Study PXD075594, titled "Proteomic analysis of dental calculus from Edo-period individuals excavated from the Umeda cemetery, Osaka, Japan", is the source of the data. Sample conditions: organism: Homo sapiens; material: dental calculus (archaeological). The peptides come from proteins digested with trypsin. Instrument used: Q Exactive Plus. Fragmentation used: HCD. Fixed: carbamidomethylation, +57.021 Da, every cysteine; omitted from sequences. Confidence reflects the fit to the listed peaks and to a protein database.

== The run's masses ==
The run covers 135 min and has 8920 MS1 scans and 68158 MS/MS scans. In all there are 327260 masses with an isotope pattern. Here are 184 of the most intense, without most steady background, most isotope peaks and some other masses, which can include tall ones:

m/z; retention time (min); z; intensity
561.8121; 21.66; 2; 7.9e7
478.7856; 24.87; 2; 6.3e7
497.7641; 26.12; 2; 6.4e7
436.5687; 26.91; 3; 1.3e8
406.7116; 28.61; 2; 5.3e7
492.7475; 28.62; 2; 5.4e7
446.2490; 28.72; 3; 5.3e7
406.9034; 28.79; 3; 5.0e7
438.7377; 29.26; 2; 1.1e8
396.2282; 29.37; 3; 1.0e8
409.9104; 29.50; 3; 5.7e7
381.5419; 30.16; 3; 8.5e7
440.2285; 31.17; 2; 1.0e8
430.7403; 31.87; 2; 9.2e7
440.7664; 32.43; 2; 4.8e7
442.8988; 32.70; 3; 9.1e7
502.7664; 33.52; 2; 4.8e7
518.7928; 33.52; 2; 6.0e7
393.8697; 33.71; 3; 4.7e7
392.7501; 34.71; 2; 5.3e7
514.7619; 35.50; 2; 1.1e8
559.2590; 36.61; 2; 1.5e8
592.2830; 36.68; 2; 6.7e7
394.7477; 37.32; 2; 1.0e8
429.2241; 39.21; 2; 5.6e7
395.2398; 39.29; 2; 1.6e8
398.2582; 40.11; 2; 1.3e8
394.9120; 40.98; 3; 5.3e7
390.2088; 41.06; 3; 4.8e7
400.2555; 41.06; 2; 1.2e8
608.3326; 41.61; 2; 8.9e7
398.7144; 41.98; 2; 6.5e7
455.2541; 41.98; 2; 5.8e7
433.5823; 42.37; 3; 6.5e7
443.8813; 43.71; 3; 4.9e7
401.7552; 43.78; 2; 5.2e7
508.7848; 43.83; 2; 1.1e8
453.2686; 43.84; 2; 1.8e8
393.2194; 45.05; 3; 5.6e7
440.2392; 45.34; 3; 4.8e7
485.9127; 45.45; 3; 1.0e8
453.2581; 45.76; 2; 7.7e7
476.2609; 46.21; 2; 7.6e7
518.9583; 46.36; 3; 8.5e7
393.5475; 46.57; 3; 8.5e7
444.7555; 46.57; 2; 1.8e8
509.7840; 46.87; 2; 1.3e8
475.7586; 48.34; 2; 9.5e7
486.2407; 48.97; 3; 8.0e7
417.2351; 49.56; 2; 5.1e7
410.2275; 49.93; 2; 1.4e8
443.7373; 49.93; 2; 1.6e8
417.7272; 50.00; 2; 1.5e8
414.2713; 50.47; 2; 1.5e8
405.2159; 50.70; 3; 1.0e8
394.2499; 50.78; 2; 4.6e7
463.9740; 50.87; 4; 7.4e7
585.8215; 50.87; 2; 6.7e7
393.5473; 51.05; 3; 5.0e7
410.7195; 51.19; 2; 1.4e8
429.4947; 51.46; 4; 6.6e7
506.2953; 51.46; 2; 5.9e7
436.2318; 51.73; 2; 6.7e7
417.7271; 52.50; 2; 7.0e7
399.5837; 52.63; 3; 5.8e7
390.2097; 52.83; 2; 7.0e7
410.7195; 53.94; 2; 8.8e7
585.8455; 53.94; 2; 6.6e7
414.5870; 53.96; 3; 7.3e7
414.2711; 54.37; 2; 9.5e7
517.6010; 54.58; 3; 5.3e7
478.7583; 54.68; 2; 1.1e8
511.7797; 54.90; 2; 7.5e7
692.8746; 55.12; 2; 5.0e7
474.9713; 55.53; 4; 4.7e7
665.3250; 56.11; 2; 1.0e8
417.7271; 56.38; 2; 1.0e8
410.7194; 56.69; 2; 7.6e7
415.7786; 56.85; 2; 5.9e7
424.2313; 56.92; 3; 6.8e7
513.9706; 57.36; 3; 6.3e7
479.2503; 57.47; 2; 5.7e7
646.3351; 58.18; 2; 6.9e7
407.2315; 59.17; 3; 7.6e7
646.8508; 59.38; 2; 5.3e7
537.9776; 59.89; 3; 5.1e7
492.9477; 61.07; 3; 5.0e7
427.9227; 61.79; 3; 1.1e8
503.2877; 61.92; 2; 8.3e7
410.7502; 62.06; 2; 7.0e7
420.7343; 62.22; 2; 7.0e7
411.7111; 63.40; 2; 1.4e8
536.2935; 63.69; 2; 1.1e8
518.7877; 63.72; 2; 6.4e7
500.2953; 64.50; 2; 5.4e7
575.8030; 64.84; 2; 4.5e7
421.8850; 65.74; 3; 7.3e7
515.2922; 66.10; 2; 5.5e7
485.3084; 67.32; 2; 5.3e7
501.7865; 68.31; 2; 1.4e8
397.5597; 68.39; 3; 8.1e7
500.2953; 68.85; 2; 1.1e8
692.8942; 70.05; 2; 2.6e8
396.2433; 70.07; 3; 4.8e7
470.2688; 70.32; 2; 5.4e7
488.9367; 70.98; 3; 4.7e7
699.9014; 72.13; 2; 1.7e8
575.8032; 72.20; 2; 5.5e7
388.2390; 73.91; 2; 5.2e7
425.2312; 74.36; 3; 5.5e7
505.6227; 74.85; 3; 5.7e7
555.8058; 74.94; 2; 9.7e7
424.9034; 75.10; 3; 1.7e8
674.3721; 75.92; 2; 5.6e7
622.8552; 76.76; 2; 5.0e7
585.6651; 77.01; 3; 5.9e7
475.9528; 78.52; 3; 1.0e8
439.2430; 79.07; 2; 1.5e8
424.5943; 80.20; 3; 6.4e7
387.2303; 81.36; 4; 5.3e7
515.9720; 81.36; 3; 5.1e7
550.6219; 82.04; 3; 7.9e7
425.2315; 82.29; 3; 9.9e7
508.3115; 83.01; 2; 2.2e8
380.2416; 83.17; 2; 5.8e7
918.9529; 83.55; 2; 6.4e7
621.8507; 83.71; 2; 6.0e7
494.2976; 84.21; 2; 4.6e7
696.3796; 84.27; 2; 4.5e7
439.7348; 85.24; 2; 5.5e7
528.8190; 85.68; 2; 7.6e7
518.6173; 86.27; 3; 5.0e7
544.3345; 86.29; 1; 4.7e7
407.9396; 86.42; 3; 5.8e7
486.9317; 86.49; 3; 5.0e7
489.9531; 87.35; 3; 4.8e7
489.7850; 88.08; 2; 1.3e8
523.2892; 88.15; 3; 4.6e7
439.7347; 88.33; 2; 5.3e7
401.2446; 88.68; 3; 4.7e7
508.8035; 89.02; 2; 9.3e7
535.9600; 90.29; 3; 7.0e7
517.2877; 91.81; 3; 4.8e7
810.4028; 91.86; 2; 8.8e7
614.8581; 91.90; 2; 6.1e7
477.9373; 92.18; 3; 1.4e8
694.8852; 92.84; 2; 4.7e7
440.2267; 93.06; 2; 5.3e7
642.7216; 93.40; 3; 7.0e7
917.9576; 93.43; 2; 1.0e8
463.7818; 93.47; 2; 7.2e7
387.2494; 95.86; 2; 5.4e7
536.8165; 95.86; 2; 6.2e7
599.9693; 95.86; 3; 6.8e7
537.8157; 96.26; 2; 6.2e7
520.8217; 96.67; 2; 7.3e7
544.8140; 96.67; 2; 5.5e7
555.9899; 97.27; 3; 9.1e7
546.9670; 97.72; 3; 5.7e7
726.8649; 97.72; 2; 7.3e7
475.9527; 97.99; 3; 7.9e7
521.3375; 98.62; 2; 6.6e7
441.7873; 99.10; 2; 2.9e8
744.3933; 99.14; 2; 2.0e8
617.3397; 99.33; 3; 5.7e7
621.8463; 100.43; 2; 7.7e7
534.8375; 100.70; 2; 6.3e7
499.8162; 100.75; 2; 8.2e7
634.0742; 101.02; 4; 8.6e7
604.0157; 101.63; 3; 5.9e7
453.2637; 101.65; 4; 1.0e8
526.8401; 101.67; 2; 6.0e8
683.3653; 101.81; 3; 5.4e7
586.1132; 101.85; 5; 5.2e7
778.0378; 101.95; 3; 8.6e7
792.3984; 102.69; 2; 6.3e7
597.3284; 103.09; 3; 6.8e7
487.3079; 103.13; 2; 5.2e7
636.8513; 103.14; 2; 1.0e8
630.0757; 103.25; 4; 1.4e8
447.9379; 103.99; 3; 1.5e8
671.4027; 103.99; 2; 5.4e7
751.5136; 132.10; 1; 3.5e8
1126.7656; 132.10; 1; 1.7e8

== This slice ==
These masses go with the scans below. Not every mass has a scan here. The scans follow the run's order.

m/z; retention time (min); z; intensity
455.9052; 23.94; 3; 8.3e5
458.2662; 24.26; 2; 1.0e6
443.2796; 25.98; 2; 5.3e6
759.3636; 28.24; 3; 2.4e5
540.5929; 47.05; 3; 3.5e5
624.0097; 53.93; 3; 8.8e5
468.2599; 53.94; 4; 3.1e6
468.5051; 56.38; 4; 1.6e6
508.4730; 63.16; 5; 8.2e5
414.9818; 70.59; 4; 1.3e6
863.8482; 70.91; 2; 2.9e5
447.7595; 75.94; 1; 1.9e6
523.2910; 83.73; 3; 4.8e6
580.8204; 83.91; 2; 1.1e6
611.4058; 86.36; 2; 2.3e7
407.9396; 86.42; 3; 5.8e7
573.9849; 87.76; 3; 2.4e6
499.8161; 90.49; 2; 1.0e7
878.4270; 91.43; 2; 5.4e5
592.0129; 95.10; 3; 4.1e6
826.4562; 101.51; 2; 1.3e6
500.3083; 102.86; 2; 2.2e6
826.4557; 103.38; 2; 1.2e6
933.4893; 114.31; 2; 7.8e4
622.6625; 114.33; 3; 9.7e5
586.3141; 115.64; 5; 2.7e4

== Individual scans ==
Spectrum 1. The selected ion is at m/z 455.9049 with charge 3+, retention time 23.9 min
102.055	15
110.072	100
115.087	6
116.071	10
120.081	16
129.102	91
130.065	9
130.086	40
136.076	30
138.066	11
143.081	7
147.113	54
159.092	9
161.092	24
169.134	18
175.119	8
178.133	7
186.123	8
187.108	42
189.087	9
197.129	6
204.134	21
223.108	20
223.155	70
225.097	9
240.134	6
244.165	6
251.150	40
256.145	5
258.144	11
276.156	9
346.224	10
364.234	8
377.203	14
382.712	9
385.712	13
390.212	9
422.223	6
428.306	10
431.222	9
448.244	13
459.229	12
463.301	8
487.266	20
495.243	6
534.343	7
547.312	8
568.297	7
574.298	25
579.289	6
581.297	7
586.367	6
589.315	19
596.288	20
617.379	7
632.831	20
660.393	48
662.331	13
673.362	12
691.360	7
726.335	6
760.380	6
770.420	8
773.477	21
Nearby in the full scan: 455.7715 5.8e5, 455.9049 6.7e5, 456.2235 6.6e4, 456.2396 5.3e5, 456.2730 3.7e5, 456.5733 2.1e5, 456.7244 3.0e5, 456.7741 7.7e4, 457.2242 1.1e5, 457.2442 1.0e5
Proposed sequence: TSGGRHPVSPWGK
Assignment confidence: 0.99
Fragment matches: 147.113 (y(1) +K), 204.134 (y(2) +G), 390.212 (y(3) +W), 487.266 (y(4) +P), 574.298 (y(5) +S), 673.362 (y(6) +V), 770.420 (y(7) +P), 385.712 (y(7)(2+)), 589.315 (y(11)(2+)), 632.831 (y(12)(2+) +S), 422.223 (y(12)(3+)), 189.087 (b(2) +TS), 459.229 (b(5) +GGR), 596.288 (b(6) +H), 129.102 (y(1)-18), 130.086 (y(1)-17), 186.123 (y(2)-18), 187.108 (y(2)-17), 377.203 (y(7)-17(2+)), 431.222 (b(9)-18(2+)), 161.092 (a(2)), 568.297 (a(6)), 169.134 (int(PV-28)), 197.129 (int(PV)), 448.244 (int(GRHP)), 110.072 (imm(H)), 159.092 (imm(W))

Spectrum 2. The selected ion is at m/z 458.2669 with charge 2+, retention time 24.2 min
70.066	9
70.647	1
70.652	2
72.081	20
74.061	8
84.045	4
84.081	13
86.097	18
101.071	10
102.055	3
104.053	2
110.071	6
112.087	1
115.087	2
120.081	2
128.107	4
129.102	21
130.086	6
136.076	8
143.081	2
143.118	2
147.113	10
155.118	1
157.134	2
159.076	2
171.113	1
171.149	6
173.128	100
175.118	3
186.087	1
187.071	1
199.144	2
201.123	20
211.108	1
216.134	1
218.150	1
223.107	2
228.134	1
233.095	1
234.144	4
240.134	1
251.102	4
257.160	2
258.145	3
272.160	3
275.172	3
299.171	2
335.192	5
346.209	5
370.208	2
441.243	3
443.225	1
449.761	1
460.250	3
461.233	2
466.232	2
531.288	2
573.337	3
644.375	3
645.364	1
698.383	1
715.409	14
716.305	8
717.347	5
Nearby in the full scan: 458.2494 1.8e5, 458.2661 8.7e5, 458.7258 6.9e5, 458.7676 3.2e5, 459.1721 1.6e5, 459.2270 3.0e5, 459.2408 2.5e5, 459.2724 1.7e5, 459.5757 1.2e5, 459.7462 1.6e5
Proposed sequence: TVAALNAQK
Assignment confidence: 0.99
Fragment matches: 147.113 (y(1) +K), 275.172 (y(2) +Q), 346.209 (y(3) +A), 460.250 (y(4) +N), 573.337 (y(5) +L), 644.375 (y(6) +A), 715.409 (y(7) +A), 201.123 (b(2) +TV), 272.160 (b(3) +A), 129.102 (y(1)-18), 130.086 (y(1)-17), 257.160 (y(2)-18), 258.145 (y(2)-17), 443.225 (y(4)-17), 698.383 (y(7)-17), 74.061 (a(1)), 173.128 (a(2)), 115.087 (int(AA-28)), 143.081 (int(AA)), 143.118 (int(VA-28)), 171.113 (int(VA)), 186.087 (int(NA)), 228.134 (int(LN)), 299.171 (int(ALN)), 370.208 (int(AALN)), 72.081 (imm(V)), 84.045 (imm(Q-17)), 84.081 (imm(K-17)), 86.097 (imm(L/I)), 101.071 (imm(Q))

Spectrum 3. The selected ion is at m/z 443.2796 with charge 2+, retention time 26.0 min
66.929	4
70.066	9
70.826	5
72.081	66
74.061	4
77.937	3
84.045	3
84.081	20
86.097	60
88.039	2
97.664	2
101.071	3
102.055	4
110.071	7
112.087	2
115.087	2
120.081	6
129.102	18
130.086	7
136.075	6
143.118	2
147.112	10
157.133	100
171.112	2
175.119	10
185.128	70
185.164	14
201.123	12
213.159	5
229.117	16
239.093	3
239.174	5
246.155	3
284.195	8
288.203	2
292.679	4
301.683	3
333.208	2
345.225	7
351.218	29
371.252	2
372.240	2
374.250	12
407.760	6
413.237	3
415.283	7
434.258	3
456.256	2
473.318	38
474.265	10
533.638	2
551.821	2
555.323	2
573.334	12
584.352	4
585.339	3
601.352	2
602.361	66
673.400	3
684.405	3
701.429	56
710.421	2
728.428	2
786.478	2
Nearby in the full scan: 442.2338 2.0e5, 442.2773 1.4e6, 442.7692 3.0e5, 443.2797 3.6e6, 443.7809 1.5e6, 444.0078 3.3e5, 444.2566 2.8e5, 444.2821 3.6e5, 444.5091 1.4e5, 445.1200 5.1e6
Proposed sequence: ALVEVARK
Assignment confidence: 0.90
Fragment matches: 147.112 (y(1) +K), 374.250 (y(3) +AR), 473.318 (y(4) +V), 602.361 (y(5) +E), 301.683 (y(5)(2+)), 701.429 (y(6) +V), 351.218 (y(6)(2+)), 407.760 (y(7)(2+) +L), 185.128 (b(2) +AL), 284.195 (b(3) +V), 413.237 (b(4) +E), 129.102 (y(1)-18), 130.086 (y(1)-17), 584.352 (y(5)-18), 585.339 (y(5)-17), 292.679 (y(5)-18(2+)), 684.405 (y(6)-17), 157.133 (a(2)), 143.118 (int(VA-28)), 171.112 (int(VA)), 185.164 (int(LV-28)), 201.123 (int(VE-28)), 213.159 (int(LV)), 229.117 (int(VE)), 456.256 (int(EVAR)), 72.081 (imm(V)), 84.045 (imm(E-18)), 84.081 (imm(K-17)), 86.097 (imm(L/I)), 102.055 (imm(E)), 112.087 (imm(R-17))

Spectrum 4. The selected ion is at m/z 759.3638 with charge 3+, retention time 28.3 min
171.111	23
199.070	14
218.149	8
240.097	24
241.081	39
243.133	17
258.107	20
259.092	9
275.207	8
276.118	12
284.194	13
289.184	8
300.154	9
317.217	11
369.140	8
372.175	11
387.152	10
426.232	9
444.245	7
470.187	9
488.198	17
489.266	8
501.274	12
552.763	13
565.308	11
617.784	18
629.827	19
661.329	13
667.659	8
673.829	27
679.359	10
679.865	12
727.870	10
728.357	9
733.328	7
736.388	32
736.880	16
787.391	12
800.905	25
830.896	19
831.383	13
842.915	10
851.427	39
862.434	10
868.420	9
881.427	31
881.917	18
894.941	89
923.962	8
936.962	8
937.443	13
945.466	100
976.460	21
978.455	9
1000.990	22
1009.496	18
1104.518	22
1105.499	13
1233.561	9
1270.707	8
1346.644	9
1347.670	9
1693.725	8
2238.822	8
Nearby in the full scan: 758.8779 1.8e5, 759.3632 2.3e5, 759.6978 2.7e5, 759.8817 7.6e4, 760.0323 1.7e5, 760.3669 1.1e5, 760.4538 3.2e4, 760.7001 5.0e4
Proposed sequence: [Acetyl]-SEQTSTENVEQSTERPQRK
Assignment confidence: 0.99
Fragment matches: 501.274 (y(8)(2+)), 565.308 (y(9)(2+) +Q), 629.827 (y(10)(2+) +E), 679.359 (y(11)(2+) +V), 736.388 (y(12)(2+) +N), 800.905 (y(13)(2+) +E), 851.427 (y(14)(2+) +T), 894.941 (y(15)(2+) +S), 945.466 (y(16)(2+) +T), 1009.496 (y(17)(2+) +Q), 259.092 (b(2) +[Acetyl]-SE), 387.152 (b(3) +Q), 488.198 (b(4) +T), 727.870 (y(12)-17(2+)), 842.915 (y(14)-17(2+)), 936.962 (y(16)-17(2+)), 1000.990 (y(17)-17(2+)), 241.081 (b(2)-18), 369.140 (b(3)-18), 470.187 (b(4)-18), 240.097 (int(EQ-18)), 258.107 (int(EQ)), 679.865 (y(11)(2+)+i)

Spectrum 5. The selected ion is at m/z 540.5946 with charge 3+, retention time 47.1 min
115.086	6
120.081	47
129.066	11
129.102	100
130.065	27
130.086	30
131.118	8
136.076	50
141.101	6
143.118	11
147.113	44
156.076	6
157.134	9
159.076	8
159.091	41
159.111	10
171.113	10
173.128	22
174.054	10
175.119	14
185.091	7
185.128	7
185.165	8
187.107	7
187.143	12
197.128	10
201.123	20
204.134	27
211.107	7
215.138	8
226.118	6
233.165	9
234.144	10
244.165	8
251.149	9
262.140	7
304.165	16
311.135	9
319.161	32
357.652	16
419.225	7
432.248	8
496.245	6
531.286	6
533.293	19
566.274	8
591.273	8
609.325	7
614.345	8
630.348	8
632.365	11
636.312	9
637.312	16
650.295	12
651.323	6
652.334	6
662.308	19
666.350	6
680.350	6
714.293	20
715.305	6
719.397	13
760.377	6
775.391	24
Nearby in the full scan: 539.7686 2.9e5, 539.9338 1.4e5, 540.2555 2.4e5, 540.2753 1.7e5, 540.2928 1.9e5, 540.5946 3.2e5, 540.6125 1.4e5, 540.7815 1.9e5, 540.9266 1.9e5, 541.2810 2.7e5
Proposed sequence: RHM[Oxidation]GTDWSVTIDGK picked at isotope +1
Assignment confidence: 0.99
Fragment matches: 147.113 (y(1) +K), 204.134 (y(2) +G), 319.161 (y(3) +D), 432.248 (y(4) +I), 533.293 (y(5) +T), 632.365 (y(6) +V), 719.397 (y(7) +S), 714.293 (b(6)), 357.652 (b(6)(2+)), 129.102 (y(1)-18), 130.086 (y(1)-17), 187.107 (y(2)-17), 614.345 (y(6)-18), 650.295 (b(6)-64), 159.091 (imm(W))

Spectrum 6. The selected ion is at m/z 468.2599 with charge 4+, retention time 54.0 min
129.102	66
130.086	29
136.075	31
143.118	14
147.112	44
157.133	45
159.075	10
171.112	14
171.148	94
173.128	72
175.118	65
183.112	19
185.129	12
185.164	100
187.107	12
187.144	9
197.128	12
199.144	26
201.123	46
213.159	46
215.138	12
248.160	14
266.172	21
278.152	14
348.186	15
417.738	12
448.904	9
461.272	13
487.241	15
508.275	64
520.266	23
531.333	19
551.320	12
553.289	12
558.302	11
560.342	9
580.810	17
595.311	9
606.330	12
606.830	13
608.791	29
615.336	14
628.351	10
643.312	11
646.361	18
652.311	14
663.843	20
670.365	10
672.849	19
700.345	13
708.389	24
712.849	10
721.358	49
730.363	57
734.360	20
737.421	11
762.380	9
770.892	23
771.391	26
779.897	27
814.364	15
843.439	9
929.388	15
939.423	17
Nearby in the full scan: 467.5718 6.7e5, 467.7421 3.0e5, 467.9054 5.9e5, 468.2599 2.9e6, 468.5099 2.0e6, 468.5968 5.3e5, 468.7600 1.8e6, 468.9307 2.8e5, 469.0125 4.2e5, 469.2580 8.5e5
Proposed sequence: IVVVDDEQAVRDSLRR
Assignment confidence: 0.95
Fragment matches: 175.118 (y(1) +R), 531.333 (y(4) +SLR), 266.172 (y(4)(2+)), 646.361 (y(5) +D), 615.336 (y(10)(2+)), 672.849 (y(11)(2+) +D), 448.904 (y(11)(3+)), 730.363 (y(12)(2+) +D), 487.241 (y(12)(3+)), 779.897 (y(13)(2+) +V), 520.266 (y(13)(3+)), 553.289 (y(14)(3+) +V), 213.159 (b(2) +IV), 628.351 (y(5)-18), 606.330 (y(10)-18(2+)), 663.843 (y(11)-18(2+)), 721.358 (y(12)-18(2+)), 770.892 (y(13)-18(2+)), 185.164 (a(2)), 606.830 (y(10)-18(2+)+i), 771.391 (y(13)-18(2+)+i)

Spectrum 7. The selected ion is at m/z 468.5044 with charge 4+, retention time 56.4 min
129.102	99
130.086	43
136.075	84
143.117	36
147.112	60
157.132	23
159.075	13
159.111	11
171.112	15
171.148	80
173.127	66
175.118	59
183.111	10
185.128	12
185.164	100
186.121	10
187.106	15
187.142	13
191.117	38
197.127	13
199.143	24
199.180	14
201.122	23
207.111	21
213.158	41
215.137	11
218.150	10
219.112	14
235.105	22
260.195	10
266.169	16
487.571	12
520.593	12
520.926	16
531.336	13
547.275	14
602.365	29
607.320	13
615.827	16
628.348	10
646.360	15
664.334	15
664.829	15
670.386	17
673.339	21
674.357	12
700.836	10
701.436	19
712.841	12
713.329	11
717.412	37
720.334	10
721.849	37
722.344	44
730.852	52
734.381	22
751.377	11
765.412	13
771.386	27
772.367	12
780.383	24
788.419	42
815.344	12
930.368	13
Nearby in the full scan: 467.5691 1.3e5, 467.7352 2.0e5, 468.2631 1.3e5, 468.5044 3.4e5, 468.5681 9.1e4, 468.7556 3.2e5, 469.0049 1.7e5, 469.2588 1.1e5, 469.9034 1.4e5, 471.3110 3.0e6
Relative to scan 6, the neutral mass is about 0.98 Da heavier. Recurring here: scan 6's b(2), y(1), y(4), y(4)(2+) and y(5). Shifted by that mass, divided by the ion's charge: scan 6's y(10)(2+) to 615.827, y(11)(2+) to 673.339, y(12)(2+) to 730.852, y(12)(3+) to 487.571, y(13)(2+) to 780.383.
Proposed sequence: IVVVDDEQ[Deamidated]AVRDSLRR
Assignment confidence: 0.90
Fragment matches: 175.118 (y(1) +R), 531.336 (y(4) +SLR), 266.169 (y(4)(2+)), 646.360 (y(5) +D), 615.827 (y(10)(2+)), 673.339 (y(11)(2+) +D), 730.852 (y(12)(2+) +D), 487.571 (y(12)(3+)), 780.383 (y(13)(2+) +V), 520.593 (y(13)(3+)), 213.158 (b(2) +IV), 628.348 (y(5)-18), 607.320 (y(10)-17(2+)), 664.334 (y(11)-18(2+)), 664.829 (y(11)-17(2+)), 721.849 (y(12)-18(2+)), 722.344 (y(12)-17(2+)), 771.386 (y(13)-18(2+)), 185.164 (a(2)), 520.926 (y(13)(3+)+i)

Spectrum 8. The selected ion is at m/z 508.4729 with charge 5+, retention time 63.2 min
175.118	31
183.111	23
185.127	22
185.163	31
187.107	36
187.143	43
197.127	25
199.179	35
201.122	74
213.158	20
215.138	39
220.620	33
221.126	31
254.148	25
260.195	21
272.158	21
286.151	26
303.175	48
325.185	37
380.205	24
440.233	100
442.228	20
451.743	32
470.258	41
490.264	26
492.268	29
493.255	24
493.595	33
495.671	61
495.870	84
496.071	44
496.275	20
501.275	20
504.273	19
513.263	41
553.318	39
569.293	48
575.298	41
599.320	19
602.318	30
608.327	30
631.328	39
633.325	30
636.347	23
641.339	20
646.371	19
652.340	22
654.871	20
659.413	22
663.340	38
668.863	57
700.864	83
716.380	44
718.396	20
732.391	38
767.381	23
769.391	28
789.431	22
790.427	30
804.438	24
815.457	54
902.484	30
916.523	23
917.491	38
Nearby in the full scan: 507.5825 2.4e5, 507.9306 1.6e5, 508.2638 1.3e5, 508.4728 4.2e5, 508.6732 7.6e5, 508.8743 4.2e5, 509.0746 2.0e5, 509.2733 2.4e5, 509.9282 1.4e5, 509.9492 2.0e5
Proposed sequence: none found

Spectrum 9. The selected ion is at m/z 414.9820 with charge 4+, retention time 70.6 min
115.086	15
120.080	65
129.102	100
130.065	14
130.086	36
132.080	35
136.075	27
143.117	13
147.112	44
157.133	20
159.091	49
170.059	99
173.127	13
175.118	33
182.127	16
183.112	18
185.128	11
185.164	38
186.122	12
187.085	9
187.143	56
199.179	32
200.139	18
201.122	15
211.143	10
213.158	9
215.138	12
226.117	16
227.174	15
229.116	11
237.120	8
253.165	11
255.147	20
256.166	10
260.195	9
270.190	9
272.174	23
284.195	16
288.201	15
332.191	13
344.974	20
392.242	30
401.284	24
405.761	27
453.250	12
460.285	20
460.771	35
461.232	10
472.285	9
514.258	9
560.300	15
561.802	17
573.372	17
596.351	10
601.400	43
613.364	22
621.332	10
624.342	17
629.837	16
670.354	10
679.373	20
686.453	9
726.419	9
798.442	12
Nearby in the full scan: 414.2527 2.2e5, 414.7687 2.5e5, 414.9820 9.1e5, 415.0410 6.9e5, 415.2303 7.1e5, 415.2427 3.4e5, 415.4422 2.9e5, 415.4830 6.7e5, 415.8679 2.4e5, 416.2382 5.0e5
Proposed sequence: WIVDRIEGKVEANK
Assignment confidence: 0.99
Fragment matches: 147.112 (y(1) +K), 332.191 (y(3) +AN), 461.232 (y(4) +E), 560.300 (y(5) +V), 629.837 (y(11)(2+)), 679.373 (y(12)(2+) +V), 453.250 (y(12)(3+)), 514.258 (b(4)), 129.102 (y(1)-18), 130.086 (y(1)-17), 272.174 (a(2)), 159.091 (imm(W))

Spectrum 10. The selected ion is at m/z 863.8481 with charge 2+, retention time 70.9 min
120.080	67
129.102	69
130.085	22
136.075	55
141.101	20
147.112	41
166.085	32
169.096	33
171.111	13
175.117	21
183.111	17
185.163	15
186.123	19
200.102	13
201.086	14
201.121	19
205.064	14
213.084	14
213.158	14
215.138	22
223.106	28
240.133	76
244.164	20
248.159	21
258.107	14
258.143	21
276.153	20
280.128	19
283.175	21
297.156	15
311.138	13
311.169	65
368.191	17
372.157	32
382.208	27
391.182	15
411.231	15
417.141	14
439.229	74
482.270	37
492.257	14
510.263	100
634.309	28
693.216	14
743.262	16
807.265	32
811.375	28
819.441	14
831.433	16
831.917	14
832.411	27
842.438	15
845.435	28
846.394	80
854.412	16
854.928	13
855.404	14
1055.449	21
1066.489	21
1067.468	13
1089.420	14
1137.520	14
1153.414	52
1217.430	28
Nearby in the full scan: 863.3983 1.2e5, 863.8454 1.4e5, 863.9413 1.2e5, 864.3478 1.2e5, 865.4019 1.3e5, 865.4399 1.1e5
Proposed sequence: APAAAGAPGM[Oxidation]DEMGGM[Oxidation]GGF
Assignment confidence: 0.50
Alternative assignments: APAAAGAPGM[Oxidation]DEM[Oxidation]GGMGGF [0.45]
These differ only in where the modification sits.
Fragment matches, assuming the first: 166.085 (y(1) +F), 223.106 (y(2) +G), 280.128 (y(3) +G), 1217.430 (y(12)), 169.096 (b(2) +AP), 240.133 (b(3) +A), 311.169 (b(4) +A), 382.208 (b(5) +A), 439.229 (b(6) +G), 510.263 (b(7) +A), 811.375 (b(10) +PGM[Oxidation]), 1055.449 (b(12) +DE), 492.257 (b(7)-18), 141.101 (a(2)), 283.175 (a(4)), 411.231 (a(6)), 482.270 (a(7)), 200.102 (int(AAG)), 297.156 (int(AGAP)), 368.191 (int(PAAAG)), 417.141 (int(PGM[Oxidation]D)), 120.080 (imm(F))

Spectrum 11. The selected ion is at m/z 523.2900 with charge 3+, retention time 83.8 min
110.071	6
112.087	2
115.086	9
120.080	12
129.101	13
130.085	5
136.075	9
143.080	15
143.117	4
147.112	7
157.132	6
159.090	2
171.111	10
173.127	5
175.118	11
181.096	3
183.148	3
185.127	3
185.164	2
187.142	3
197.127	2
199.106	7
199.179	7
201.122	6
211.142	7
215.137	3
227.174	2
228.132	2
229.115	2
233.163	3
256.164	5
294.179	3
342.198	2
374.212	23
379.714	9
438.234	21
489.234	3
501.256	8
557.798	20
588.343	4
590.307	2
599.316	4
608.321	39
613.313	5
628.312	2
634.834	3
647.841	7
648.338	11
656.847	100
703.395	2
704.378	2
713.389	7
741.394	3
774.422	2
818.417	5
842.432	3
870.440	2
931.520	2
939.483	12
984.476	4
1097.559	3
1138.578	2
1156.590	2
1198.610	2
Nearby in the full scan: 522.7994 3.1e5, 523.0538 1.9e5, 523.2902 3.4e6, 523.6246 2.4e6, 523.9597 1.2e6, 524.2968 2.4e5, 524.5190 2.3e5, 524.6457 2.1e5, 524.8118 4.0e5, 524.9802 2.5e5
Proposed sequence: AALPTLNELRDAGAR
Assignment confidence: 0.99
Fragment matches: 175.118 (y(1) +R), 374.212 (y(4) +AGA), 489.234 (y(5) +D), 379.714 (y(7)(2+) +LR), 501.256 (y(9)(2+) +NE), 557.798 (y(10)(2+) +L), 608.321 (y(11)(2+) +T), 656.847 (y(12)(2+) +P), 438.234 (y(12)(3+)), 713.389 (y(13)(2+) +L), 143.080 (b(2) +AA), 256.164 (b(3) +L), 628.312 (y(6)-17), 741.394 (y(7)-17), 870.440 (y(8)-17), 984.476 (y(9)-17), 1097.559 (y(10)-17), 1198.610 (y(11)-17), 599.316 (y(11)-18(2+)), 647.841 (y(12)-18(2+)), 648.338 (y(12)-17(2+)), 704.378 (y(13)-18(2+)), 115.086 (a(2)), 157.132 (int(AL-28)), 171.111 (int(PT-28)), 181.096 (int(PT-18)), 183.148 (int(LP-28)), 185.127 (int(AL)), 187.142 (int(TL-28)), 197.127 (int(TL-18)), 199.106 (int(PT)), 211.142 (int(LP)), 215.137 (int(TL)), 228.132 (int(LN)), 112.087 (imm(R-17))

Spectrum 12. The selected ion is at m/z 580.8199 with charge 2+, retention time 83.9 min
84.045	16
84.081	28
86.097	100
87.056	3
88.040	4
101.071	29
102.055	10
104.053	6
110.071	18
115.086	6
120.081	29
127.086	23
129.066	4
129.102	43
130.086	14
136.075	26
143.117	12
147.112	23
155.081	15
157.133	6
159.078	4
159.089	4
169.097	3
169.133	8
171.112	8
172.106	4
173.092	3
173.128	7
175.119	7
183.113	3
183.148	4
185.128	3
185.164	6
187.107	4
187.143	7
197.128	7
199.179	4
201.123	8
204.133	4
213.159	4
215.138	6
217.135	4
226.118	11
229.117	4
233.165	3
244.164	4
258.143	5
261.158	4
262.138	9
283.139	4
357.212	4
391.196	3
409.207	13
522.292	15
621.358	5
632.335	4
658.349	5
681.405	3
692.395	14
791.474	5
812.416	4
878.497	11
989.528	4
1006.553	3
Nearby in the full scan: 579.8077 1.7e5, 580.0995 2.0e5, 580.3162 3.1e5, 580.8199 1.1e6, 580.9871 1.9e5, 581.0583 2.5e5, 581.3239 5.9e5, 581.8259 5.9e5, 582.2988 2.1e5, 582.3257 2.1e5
Proposed sequence: GPQSVAVLFDK
Assignment confidence: 0.99
Fragment matches: 147.112 (y(1) +K), 262.138 (y(2) +D), 409.207 (y(3) +F), 522.292 (y(4) +L), 621.358 (y(5) +V), 692.395 (y(6) +A), 878.497 (y(8) +SV), 1006.553 (y(9) +Q), 155.081 (b(2) +GP), 283.139 (b(3) +Q), 129.102 (y(1)-18), 130.086 (y(1)-17), 391.196 (y(3)-18), 989.528 (y(9)-17), 127.086 (a(2)), 143.117 (int(VA-28)), 169.097 (int(SV-18)), 171.112 (int(VA)), 185.164 (int(VL-28)), 187.107 (int(SV)), 213.159 (int(VL)), 226.118 (int(PQ)), 233.165 (int(LF-28)), 258.143 (int(SVA)), 261.158 (int(LF)), 357.212 (int(SVAV)), 84.045 (imm(Q-17)), 84.081 (imm(K-17)), 86.097 (imm(L/I)), 88.040 (imm(D)), 101.071 (imm(Q)), 120.081 (imm(F))

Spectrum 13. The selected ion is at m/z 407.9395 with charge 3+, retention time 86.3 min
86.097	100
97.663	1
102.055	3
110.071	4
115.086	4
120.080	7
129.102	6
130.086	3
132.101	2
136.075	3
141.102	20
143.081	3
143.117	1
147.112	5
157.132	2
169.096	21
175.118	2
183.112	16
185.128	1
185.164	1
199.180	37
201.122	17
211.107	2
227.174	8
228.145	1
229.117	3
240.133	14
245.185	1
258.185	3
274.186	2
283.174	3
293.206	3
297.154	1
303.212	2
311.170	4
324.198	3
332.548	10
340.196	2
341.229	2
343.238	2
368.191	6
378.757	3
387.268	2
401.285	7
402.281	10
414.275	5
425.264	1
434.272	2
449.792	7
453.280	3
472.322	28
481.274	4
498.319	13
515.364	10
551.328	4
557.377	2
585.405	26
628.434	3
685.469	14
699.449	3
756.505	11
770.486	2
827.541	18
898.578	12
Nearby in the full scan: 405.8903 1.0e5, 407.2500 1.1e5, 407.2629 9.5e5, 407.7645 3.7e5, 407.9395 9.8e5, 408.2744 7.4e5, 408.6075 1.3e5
Proposed sequence: LLPAAAGLLVRK
Assignment confidence: 0.99
Fragment matches: 147.112 (y(1) +K), 303.212 (y(2) +R), 402.281 (y(3) +V), 515.364 (y(4) +L), 258.185 (y(4)(2+)), 685.469 (y(6) +GL), 343.238 (y(6)(2+)), 756.505 (y(7) +A), 378.757 (y(7)(2+)), 827.541 (y(8) +A), 414.275 (y(8)(2+)), 898.578 (y(9) +A), 449.792 (y(9)(2+)), 498.319 (y(10)(2+) +P), 332.548 (y(10)(3+)), 227.174 (b(2) +LL), 129.102 (y(1)-18), 130.086 (y(1)-17), 199.180 (a(2)), 115.086 (int(AA-28)), 141.102 (int(PA-28)), 143.081 (int(AA)), 169.096 (int(PA)), 240.133 (int(PAA)), 311.170 (int(PAAA)), 368.191 (int(PAAAG)), 481.274 (int(PAAAGL)), 86.097 (imm(L/I))

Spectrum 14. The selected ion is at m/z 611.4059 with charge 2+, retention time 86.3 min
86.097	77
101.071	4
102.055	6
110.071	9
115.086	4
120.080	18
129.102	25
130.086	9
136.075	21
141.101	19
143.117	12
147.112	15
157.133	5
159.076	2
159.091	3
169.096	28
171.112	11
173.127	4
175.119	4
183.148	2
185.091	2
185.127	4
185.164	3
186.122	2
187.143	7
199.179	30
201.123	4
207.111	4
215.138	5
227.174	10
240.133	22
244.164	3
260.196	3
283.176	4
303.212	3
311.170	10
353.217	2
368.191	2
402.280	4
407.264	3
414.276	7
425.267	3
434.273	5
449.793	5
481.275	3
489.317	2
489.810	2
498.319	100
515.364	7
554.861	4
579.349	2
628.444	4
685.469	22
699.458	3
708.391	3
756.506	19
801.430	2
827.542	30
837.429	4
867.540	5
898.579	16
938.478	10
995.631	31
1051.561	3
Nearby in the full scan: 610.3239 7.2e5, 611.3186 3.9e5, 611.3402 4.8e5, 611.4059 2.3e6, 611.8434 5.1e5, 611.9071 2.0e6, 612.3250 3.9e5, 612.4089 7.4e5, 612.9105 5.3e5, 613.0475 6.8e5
The same neutral mass as scan 13, at another charge and at about the same time. The peaks in common include that scan's y(4), y(6), y(7), y(8), y(8)(2+), y(9), y(9)(2+) and y(10)(2+).
Proposed sequence: LLPAAAGLLVRK
Assignment confidence: 0.99
Fragment matches: 147.112 (y(1) +K), 303.212 (y(2) +R), 402.280 (y(3) +V), 515.364 (y(4) +L), 628.444 (y(5) +L), 685.469 (y(6) +G), 756.506 (y(7) +A), 827.542 (y(8) +A), 414.276 (y(8)(2+)), 898.579 (y(9) +A), 449.793 (y(9)(2+)), 995.631 (y(10) +P), 498.319 (y(10)(2+)), 554.861 (y(11)(2+) +L), 227.174 (b(2) +LL), 129.102 (y(1)-18), 130.086 (y(1)-17), 489.810 (y(10)-17(2+)), 199.179 (a(2)), 141.101 (int(PA-28)), 143.117 (int(GL-28)), 169.096 (int(PA)), 171.112 (int(GL)), 240.133 (int(PAA)), 311.170 (int(PAAA)), 353.217 (int(LPAA)), 368.191 (int(PAAAG)), 481.275 (int(PAAAGL)), 86.097 (imm(L/I))

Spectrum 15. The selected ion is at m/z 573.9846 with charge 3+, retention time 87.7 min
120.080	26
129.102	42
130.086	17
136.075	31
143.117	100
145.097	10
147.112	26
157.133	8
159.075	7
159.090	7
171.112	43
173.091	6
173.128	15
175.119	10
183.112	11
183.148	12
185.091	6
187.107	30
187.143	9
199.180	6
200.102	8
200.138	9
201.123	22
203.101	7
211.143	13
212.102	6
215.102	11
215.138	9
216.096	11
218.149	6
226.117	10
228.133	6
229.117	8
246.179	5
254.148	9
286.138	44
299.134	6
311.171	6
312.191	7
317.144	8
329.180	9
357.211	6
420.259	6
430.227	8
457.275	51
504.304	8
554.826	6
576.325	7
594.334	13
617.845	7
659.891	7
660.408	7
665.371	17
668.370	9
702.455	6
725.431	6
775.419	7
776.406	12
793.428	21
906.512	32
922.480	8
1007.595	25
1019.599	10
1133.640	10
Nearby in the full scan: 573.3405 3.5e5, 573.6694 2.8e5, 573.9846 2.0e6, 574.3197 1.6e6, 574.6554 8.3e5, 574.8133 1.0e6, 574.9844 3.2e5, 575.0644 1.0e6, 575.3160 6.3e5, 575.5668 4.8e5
Proposed sequence: GLDVTTNLLQAHPNVK
Assignment confidence: 0.99
Fragment matches: 147.112 (y(1) +K), 246.179 (y(2) +V), 457.275 (y(4) +PN), 594.334 (y(5) +H), 665.371 (y(6) +A), 793.428 (y(7) +Q), 906.512 (y(8) +L), 1019.599 (y(9) +L), 1133.640 (y(10) +N), 617.845 (y(11)(2+) +T), 668.370 (y(12)(2+) +T), 775.419 (y(14)(2+) +DV), 171.112 (b(2) +GL), 286.138 (b(3) +D), 129.102 (y(1)-18), 130.086 (y(1)-17), 776.406 (y(7)-17), 143.117 (a(2)), 173.128 (int(VT-28)), 183.112 (int(VT-18)), 185.091 (int(TT-18)), 187.107 (int(DV-28)), 200.102 (int(QA)), 200.138 (int(NL-28)), 201.123 (int(VT)), 203.101 (int(TT)), 212.102 (int(PN)), 215.102 (int(DV)), 216.096 (int(TN)), 228.133 (int(NL)), 229.117 (int(LD)), 299.134 (int(TTN-18)), 311.171 (int(PNV)), 317.144 (int(TTN)), 329.180 (int(TNL)), 430.227 (int(TTNL))

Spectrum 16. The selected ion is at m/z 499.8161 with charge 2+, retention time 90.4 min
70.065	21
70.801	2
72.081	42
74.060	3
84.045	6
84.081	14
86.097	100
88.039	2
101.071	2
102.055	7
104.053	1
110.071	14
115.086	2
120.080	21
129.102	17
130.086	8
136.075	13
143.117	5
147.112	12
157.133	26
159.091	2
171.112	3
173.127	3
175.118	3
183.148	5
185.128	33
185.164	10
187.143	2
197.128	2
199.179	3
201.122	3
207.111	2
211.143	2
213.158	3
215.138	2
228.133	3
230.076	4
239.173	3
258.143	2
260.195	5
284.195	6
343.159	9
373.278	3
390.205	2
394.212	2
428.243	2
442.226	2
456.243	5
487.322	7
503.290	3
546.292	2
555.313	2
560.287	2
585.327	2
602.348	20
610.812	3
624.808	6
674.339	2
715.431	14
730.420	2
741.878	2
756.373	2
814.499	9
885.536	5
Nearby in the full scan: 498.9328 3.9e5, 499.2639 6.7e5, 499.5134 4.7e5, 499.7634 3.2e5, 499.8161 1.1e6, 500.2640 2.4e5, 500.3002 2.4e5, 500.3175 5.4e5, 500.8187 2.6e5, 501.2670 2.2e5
Proposed sequence: LAVIDNLLK
Assignment confidence: 0.99
Fragment matches: 147.112 (y(1) +K), 260.195 (y(2) +L), 373.278 (y(3) +L), 487.322 (y(4) +N), 602.348 (y(5) +D), 715.431 (y(6) +I), 814.499 (y(7) +V), 885.536 (y(8) +A), 185.128 (b(2) +LA), 284.195 (b(3) +V), 129.102 (y(1)-18), 130.086 (y(1)-17), 585.327 (y(5)-17), 157.133 (a(2)), 143.117 (int(AV-28)), 171.112 (int(AV)), 185.164 (int(VI-28)), 213.158 (int(VI)), 228.133 (int(NL)), 230.076 (int(DN)), 343.159 (int(IDN)), 442.226 (int(VIDN)), 456.243 (int(IDNL)), 72.081 (imm(V)), 84.081 (imm(K-17)), 86.097 (imm(L/I)), 88.039 (imm(D))

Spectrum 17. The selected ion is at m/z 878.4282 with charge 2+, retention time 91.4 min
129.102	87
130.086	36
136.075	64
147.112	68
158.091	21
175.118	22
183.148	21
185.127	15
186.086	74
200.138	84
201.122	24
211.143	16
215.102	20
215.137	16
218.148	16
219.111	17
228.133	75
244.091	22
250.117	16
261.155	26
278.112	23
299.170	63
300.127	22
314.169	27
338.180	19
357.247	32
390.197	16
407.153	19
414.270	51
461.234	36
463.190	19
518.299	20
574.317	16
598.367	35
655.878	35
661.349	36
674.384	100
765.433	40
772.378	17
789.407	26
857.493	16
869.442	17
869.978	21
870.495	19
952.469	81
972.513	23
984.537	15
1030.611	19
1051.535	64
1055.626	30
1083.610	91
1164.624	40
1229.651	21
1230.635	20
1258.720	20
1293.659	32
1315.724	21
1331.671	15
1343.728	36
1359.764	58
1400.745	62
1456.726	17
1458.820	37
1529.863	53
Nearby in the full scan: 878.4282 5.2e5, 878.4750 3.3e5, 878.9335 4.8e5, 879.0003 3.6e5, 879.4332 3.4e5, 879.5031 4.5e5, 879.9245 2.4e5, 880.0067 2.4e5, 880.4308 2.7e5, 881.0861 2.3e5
Proposed sequence: NANYEIVYQSLAEGGK
Assignment confidence: 0.99
Fragment matches: 147.112 (y(1) +K), 261.155 (y(3) +GG), 390.197 (y(4) +E), 461.234 (y(5) +A), 574.317 (y(6) +L), 661.349 (y(7) +S), 789.407 (y(8) +Q), 952.469 (y(9) +Y), 1051.535 (y(10) +V), 1164.624 (y(11) +I), 1293.659 (y(12) +E), 1456.726 (y(13) +Y), 186.086 (b(2) +NA), 300.127 (b(3) +N), 463.190 (b(4) +Y), 129.102 (y(1)-18), 130.086 (y(1)-17), 772.378 (y(8)-17), 158.091 (a(2)), 244.091 (int(EGG)), 314.169 (int(LAE)), 407.153 (int(NYE)), 136.075 (imm(Y))

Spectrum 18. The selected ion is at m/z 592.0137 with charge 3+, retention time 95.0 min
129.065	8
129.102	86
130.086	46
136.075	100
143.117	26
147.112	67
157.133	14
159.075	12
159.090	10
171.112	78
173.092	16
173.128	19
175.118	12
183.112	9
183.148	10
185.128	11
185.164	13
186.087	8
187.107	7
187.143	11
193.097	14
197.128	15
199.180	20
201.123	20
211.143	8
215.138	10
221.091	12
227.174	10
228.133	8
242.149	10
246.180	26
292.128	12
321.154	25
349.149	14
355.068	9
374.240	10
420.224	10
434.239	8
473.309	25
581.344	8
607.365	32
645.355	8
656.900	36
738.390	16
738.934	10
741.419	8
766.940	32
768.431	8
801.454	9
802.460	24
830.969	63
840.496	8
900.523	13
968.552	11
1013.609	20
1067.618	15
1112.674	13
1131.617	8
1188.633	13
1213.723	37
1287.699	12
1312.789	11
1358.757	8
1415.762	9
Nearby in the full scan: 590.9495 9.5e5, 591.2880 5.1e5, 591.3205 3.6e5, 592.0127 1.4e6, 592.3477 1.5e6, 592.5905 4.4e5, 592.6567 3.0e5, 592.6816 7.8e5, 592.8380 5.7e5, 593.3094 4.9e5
Proposed sequence: IGAGYVTVLVRGDVGAVK
Assignment confidence: 0.99
Fragment matches: 147.112 (y(1) +K), 246.180 (y(2) +V), 374.240 (y(4) +GA), 473.309 (y(5) +V), 645.355 (y(7) +GD), 801.454 (y(8) +R), 900.523 (y(9) +V), 1013.609 (y(10) +L), 1112.674 (y(11) +V), 1213.723 (y(12) +T), 607.365 (y(12)(2+)), 1312.789 (y(13) +V), 656.900 (y(13)(2+)), 766.940 (y(15)(2+) +GY), 802.460 (y(16)(2+) +A), 830.969 (y(17)(2+) +G), 171.112 (b(2) +IG), 242.149 (b(3) +A), 129.102 (y(1)-18), 130.086 (y(1)-17), 143.117 (a(2)), 129.065 (int(GA)), 173.128 (int(VT-28)), 183.112 (int(VT-18)), 186.087 (int(GAG)), 193.097 (int(GY-28)), 201.123 (int(VT)), 221.091 (int(GY)), 228.133 (int(VGA)), 292.128 (int(AGY)), 349.149 (int(GAGY)), 136.075 (imm(Y))

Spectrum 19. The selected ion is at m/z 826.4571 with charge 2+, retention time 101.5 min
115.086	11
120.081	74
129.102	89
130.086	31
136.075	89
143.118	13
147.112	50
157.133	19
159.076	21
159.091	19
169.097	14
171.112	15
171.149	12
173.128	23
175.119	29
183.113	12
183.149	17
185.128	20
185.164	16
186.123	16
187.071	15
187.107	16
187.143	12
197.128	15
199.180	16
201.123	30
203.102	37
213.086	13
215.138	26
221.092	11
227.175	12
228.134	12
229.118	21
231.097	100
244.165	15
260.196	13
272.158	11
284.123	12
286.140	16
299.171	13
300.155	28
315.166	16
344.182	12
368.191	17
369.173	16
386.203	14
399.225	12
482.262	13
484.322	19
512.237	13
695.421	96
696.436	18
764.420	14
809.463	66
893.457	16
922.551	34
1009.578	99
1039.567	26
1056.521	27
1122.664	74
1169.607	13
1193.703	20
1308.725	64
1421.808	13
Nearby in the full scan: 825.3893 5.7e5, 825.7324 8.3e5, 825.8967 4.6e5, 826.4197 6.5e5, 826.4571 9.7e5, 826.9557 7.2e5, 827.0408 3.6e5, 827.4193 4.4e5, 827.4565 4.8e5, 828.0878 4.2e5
Proposed sequence: TEIDALSLNPNPLVR
Assignment confidence: 0.99
Fragment matches: 175.119 (y(1) +R), 484.322 (y(4) +PLV), 695.421 (y(6) +PN), 809.463 (y(7) +N), 922.551 (y(8) +L), 1009.578 (y(9) +S), 1122.664 (y(10) +L), 1193.703 (y(11) +A), 1308.725 (y(12) +D), 1421.808 (y(13) +I), 231.097 (b(2) +TE), 344.182 (b(3) +I), 213.086 (b(2)-18), 512.237 (b(5)-18), 203.102 (a(2)), 272.158 (int(ALS)), 300.155 (int(IDA)), 315.166 (int(SLN))

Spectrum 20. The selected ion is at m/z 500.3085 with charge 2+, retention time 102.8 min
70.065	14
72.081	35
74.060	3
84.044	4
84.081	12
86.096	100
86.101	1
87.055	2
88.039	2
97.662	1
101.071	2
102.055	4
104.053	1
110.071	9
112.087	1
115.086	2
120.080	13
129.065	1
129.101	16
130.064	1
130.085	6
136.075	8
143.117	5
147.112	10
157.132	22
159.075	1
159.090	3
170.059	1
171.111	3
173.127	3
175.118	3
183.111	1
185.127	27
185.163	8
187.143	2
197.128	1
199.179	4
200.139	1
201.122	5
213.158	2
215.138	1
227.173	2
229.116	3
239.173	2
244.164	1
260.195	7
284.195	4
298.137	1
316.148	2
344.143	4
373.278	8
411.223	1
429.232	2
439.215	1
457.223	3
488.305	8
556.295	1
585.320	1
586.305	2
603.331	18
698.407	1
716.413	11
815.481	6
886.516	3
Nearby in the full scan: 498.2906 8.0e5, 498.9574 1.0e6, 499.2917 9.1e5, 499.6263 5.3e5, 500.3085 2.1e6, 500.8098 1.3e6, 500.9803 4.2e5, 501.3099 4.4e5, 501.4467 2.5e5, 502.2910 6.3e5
Relative to scan 16, this peptide measures about 0.98 Da heavier. Shared peaks include that scan's b(2), b(3), y(1), y(2) and y(3). Moved by the same mass: scan 16's y(4) to 488.305, y(5) to 603.331, y(6) to 716.413, y(7) to 815.481, y(8) to 886.516.
Proposed sequence: LAVIDN[Deamidated]LLK
Assignment confidence: 0.99
Fragment matches: 147.112 (y(1) +K), 260.195 (y(2) +L), 373.278 (y(3) +L), 488.305 (y(4) +N[Deamidated]), 603.331 (y(5) +D), 716.413 (y(6) +I), 815.481 (y(7) +V), 886.516 (y(8) +A), 185.127 (b(2) +LA), 284.195 (b(3) +V), 129.101 (y(1)-18), 130.085 (y(1)-17), 585.320 (y(5)-18), 586.305 (y(5)-17), 698.407 (y(6)-18), 157.132 (a(2)), 143.117 (int(AV-28)), 171.111 (int(AV)), 185.163 (int(VI-28)), 199.179 (int(LL-28)), 201.122 (int(ID-28)), 213.158 (int(VI)), 227.173 (int(LL)), 229.116 (int(ID)), 344.143 (int(IDN[Deamidated])), 457.223 (int(IDN[Deamidated]L)), 72.081 (imm(V)), 84.081 (imm(K-17)), 86.096 (imm(L/I)), 88.039 (imm(D))

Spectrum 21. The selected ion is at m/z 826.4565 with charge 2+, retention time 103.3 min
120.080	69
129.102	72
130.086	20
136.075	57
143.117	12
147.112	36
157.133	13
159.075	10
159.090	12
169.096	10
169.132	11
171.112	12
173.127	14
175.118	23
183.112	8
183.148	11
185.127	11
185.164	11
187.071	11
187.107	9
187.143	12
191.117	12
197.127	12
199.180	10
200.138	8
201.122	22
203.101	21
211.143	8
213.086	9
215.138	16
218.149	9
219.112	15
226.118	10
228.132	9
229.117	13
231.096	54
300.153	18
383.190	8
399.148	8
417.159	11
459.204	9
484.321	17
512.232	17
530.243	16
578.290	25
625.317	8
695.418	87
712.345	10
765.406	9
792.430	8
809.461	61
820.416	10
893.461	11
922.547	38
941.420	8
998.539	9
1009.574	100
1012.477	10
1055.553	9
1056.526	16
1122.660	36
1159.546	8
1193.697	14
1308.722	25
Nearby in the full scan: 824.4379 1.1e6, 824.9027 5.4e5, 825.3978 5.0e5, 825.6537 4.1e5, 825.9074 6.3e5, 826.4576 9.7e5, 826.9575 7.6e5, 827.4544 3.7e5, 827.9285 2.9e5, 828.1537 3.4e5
The same precursor as scan 19, but 2 min later. Shared peaks include scan 19's y(4), y(6), y(7), y(8), y(9), y(10), y(11) and y(12).
Proposed sequence: TEIDALSLNPNPLVR
Assignment confidence: 0.99
Fragment matches: 175.118 (y(1) +R), 484.321 (y(4) +PLV), 695.418 (y(6) +PN), 809.461 (y(7) +N), 922.547 (y(8) +L), 1009.574 (y(9) +S), 1122.660 (y(10) +L), 1193.697 (y(11) +A), 1308.722 (y(12) +D), 231.096 (b(2) +TE), 459.204 (b(4) +ID), 530.243 (b(5) +A), 792.430 (y(7)-17), 213.086 (b(2)-18), 512.232 (b(5)-18), 625.317 (b(6)-18), 712.345 (b(7)-18), 203.101 (a(2)), 157.133 (int(AL-28)), 159.075 (int(DA-28)), 173.127 (int(LS-28)), 183.112 (int(LS-18)), 183.148 (int(PL-28)), 185.127 (int(AL)), 187.071 (int(DA)), 200.138 (int(LN-28)), 201.122 (int(LS)), 211.143 (int(PL)), 228.132 (int(LN)), 229.117 (int(ID)), 300.153 (int(IDA))

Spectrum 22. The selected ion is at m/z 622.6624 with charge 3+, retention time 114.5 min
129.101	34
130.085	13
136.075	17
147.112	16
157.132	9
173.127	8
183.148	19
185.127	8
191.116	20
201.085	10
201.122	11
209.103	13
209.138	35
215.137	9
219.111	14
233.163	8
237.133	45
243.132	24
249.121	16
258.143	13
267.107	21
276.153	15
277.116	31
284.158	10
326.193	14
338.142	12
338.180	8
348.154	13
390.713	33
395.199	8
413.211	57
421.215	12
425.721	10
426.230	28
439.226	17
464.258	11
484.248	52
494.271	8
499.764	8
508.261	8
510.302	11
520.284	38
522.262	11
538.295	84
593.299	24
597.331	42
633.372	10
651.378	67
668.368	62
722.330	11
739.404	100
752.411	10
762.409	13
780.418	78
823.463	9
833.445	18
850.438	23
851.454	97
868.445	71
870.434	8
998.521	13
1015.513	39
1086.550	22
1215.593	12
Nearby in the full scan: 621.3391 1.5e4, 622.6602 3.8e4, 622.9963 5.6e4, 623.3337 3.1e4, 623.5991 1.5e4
Proposed sequence: HVTTVLEAFEAALAHEK
Assignment confidence: 0.99
Fragment matches: 147.112 (y(1) +K), 276.153 (y(2) +E), 413.211 (y(3) +H), 484.248 (y(4) +A), 597.331 (y(5) +L), 668.368 (y(6) +A), 739.404 (y(7) +A), 868.445 (y(8) +E), 1015.513 (y(9) +F), 508.261 (y(9)(2+)), 1086.550 (y(10) +A), 1215.593 (y(11) +E), 237.133 (b(2) +HV), 338.180 (b(3) +T), 439.226 (b(4) +T), 538.295 (b(5) +V), 651.378 (b(6) +L), 326.193 (b(6)(2+)), 780.418 (b(7) +E), 390.713 (b(7)(2+)), 851.454 (b(8) +A), 426.230 (b(8)(2+)), 998.521 (b(9) +F), 499.764 (b(9)(2+)), 129.101 (y(1)-18), 130.085 (y(1)-17), 258.143 (y(2)-18), 395.199 (y(3)-18), 850.438 (y(8)-18), 425.721 (y(8)-18(2+)), 421.215 (b(4)-18), 520.284 (b(5)-18), 633.372 (b(6)-18), 762.409 (b(7)-18), 833.445 (b(8)-18), 209.138 (a(2)), 510.302 (a(5)), 823.463 (a(8)), 157.132 (int(AL-28)), 173.127 (int(VT-28)), 185.127 (int(AL)), 191.116 (int(AF-28)), 201.085 (int(EA)), 201.122 (int(VT)), 209.103 (int(AH)), 215.137 (int(LE-28)), 219.111 (int(AF)), 243.132 (int(LE)), 249.121 (int(FE-28)), 267.107 (int(HE)), 277.116 (int(FE)), 338.142 (int(AHE)), 348.154 (int(EAF))

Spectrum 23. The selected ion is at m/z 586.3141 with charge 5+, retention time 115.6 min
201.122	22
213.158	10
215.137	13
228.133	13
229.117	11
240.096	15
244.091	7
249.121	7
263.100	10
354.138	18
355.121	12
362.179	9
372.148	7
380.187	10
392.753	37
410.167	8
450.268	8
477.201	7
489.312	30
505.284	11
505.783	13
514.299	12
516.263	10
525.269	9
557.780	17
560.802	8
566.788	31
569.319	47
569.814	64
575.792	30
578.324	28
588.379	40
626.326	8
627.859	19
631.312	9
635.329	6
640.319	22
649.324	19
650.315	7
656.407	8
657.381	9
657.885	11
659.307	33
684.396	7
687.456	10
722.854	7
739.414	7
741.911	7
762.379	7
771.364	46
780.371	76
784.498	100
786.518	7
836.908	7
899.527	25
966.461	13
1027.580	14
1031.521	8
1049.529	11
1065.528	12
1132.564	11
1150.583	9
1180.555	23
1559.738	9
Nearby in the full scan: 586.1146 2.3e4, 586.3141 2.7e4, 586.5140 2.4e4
Proposed sequence: ELHDVDRLATFFDLVQQDPVVSRVK picked at isotope +1
Assignment confidence: 0.99
Fragment matches: 489.312 (y(4)), 588.379 (y(5) +V), 784.498 (y(7) +PV), 392.753 (y(7)(2+)), 899.527 (y(8) +D), 450.268 (y(8)(2+)), 1027.580 (y(9) +Q), 514.299 (y(9)(2+)), 578.324 (y(10)(2+) +Q), 627.859 (y(11)(2+) +V), 684.396 (y(12)(2+) +L), 741.911 (y(13)(2+) +D), 380.187 (b(3) +ELH), 1049.529 (b(9)), 525.269 (b(9)(2+)), 1150.583 (b(10) +T), 575.792 (b(10)(2+)), 649.324 (b(11)(2+) +F), 722.854 (b(12)(2+) +F), 1559.738 (b(13) +D), 780.371 (b(13)(2+)), 836.908 (b(14)(2+) +L), 505.284 (y(9)-18(2+)), 505.783 (y(9)-17(2+)), 569.319 (y(10)-18(2+)), 569.814 (y(10)-17(2+)), 362.179 (b(3)-18), 477.201 (b(4)-18), 1031.521 (b(9)-18), 516.263 (b(9)-18(2+)), 1132.564 (b(10)-18), 566.788 (b(10)-18(2+)), 640.319 (b(11)-18(2+)), 771.364 (b(13)-18(2+)), 215.137 (a(2)), 201.122 (int(DL-28)), 213.158 (int(LV)), 228.133 (int(VQ)), 229.117 (int(DL)), 244.091 (int(QD)), 249.121 (int(TF)), 263.100 (int(FD)), 372.148 (int(QQD)), 410.167 (int(FFD))

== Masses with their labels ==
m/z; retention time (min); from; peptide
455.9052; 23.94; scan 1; TSGGRHPVSPWGK
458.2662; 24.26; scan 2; TVAALNAQK
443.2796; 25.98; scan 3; ALVEVARK
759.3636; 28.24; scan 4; [Acetyl]-SEQTSTENVEQSTERPQRK
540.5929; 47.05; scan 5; RHM[Oxidation]GTDWSVTIDGK picked at isotope +1
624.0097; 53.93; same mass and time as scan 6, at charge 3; IVVVDDEQAVRDSLRR
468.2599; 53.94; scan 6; IVVVDDEQAVRDSLRR
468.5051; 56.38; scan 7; IVVVDDEQ[Deamidated]AVRDSLRR
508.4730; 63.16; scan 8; unassigned
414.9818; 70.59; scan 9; WIVDRIEGKVEANK
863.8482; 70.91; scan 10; APAAAGAPGM[Oxidation]DEMGGM[Oxidation]GGF (site uncertain)
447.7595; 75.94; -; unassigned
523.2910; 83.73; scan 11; AALPTLNELRDAGAR
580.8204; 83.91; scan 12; GPQSVAVLFDK
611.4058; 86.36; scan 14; LLPAAAGLLVRK
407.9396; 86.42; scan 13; LLPAAAGLLVRK
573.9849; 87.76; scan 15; GLDVTTNLLQAHPNVK
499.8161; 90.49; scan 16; LAVIDNLLK
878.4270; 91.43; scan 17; NANYEIVYQSLAEGGK
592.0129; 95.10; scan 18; IGAGYVTVLVRGDVGAVK
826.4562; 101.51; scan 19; TEIDALSLNPNPLVR
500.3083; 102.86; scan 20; LAVIDN[Deamidated]LLK
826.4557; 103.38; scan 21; TEIDALSLNPNPLVR
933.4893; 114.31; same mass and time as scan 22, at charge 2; HVTTVLEAFEAALAHEK
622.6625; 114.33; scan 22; HVTTVLEAFEAALAHEK
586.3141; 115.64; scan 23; ELHDVDRLATFFDLVQQDPVVSRVK picked at isotope +1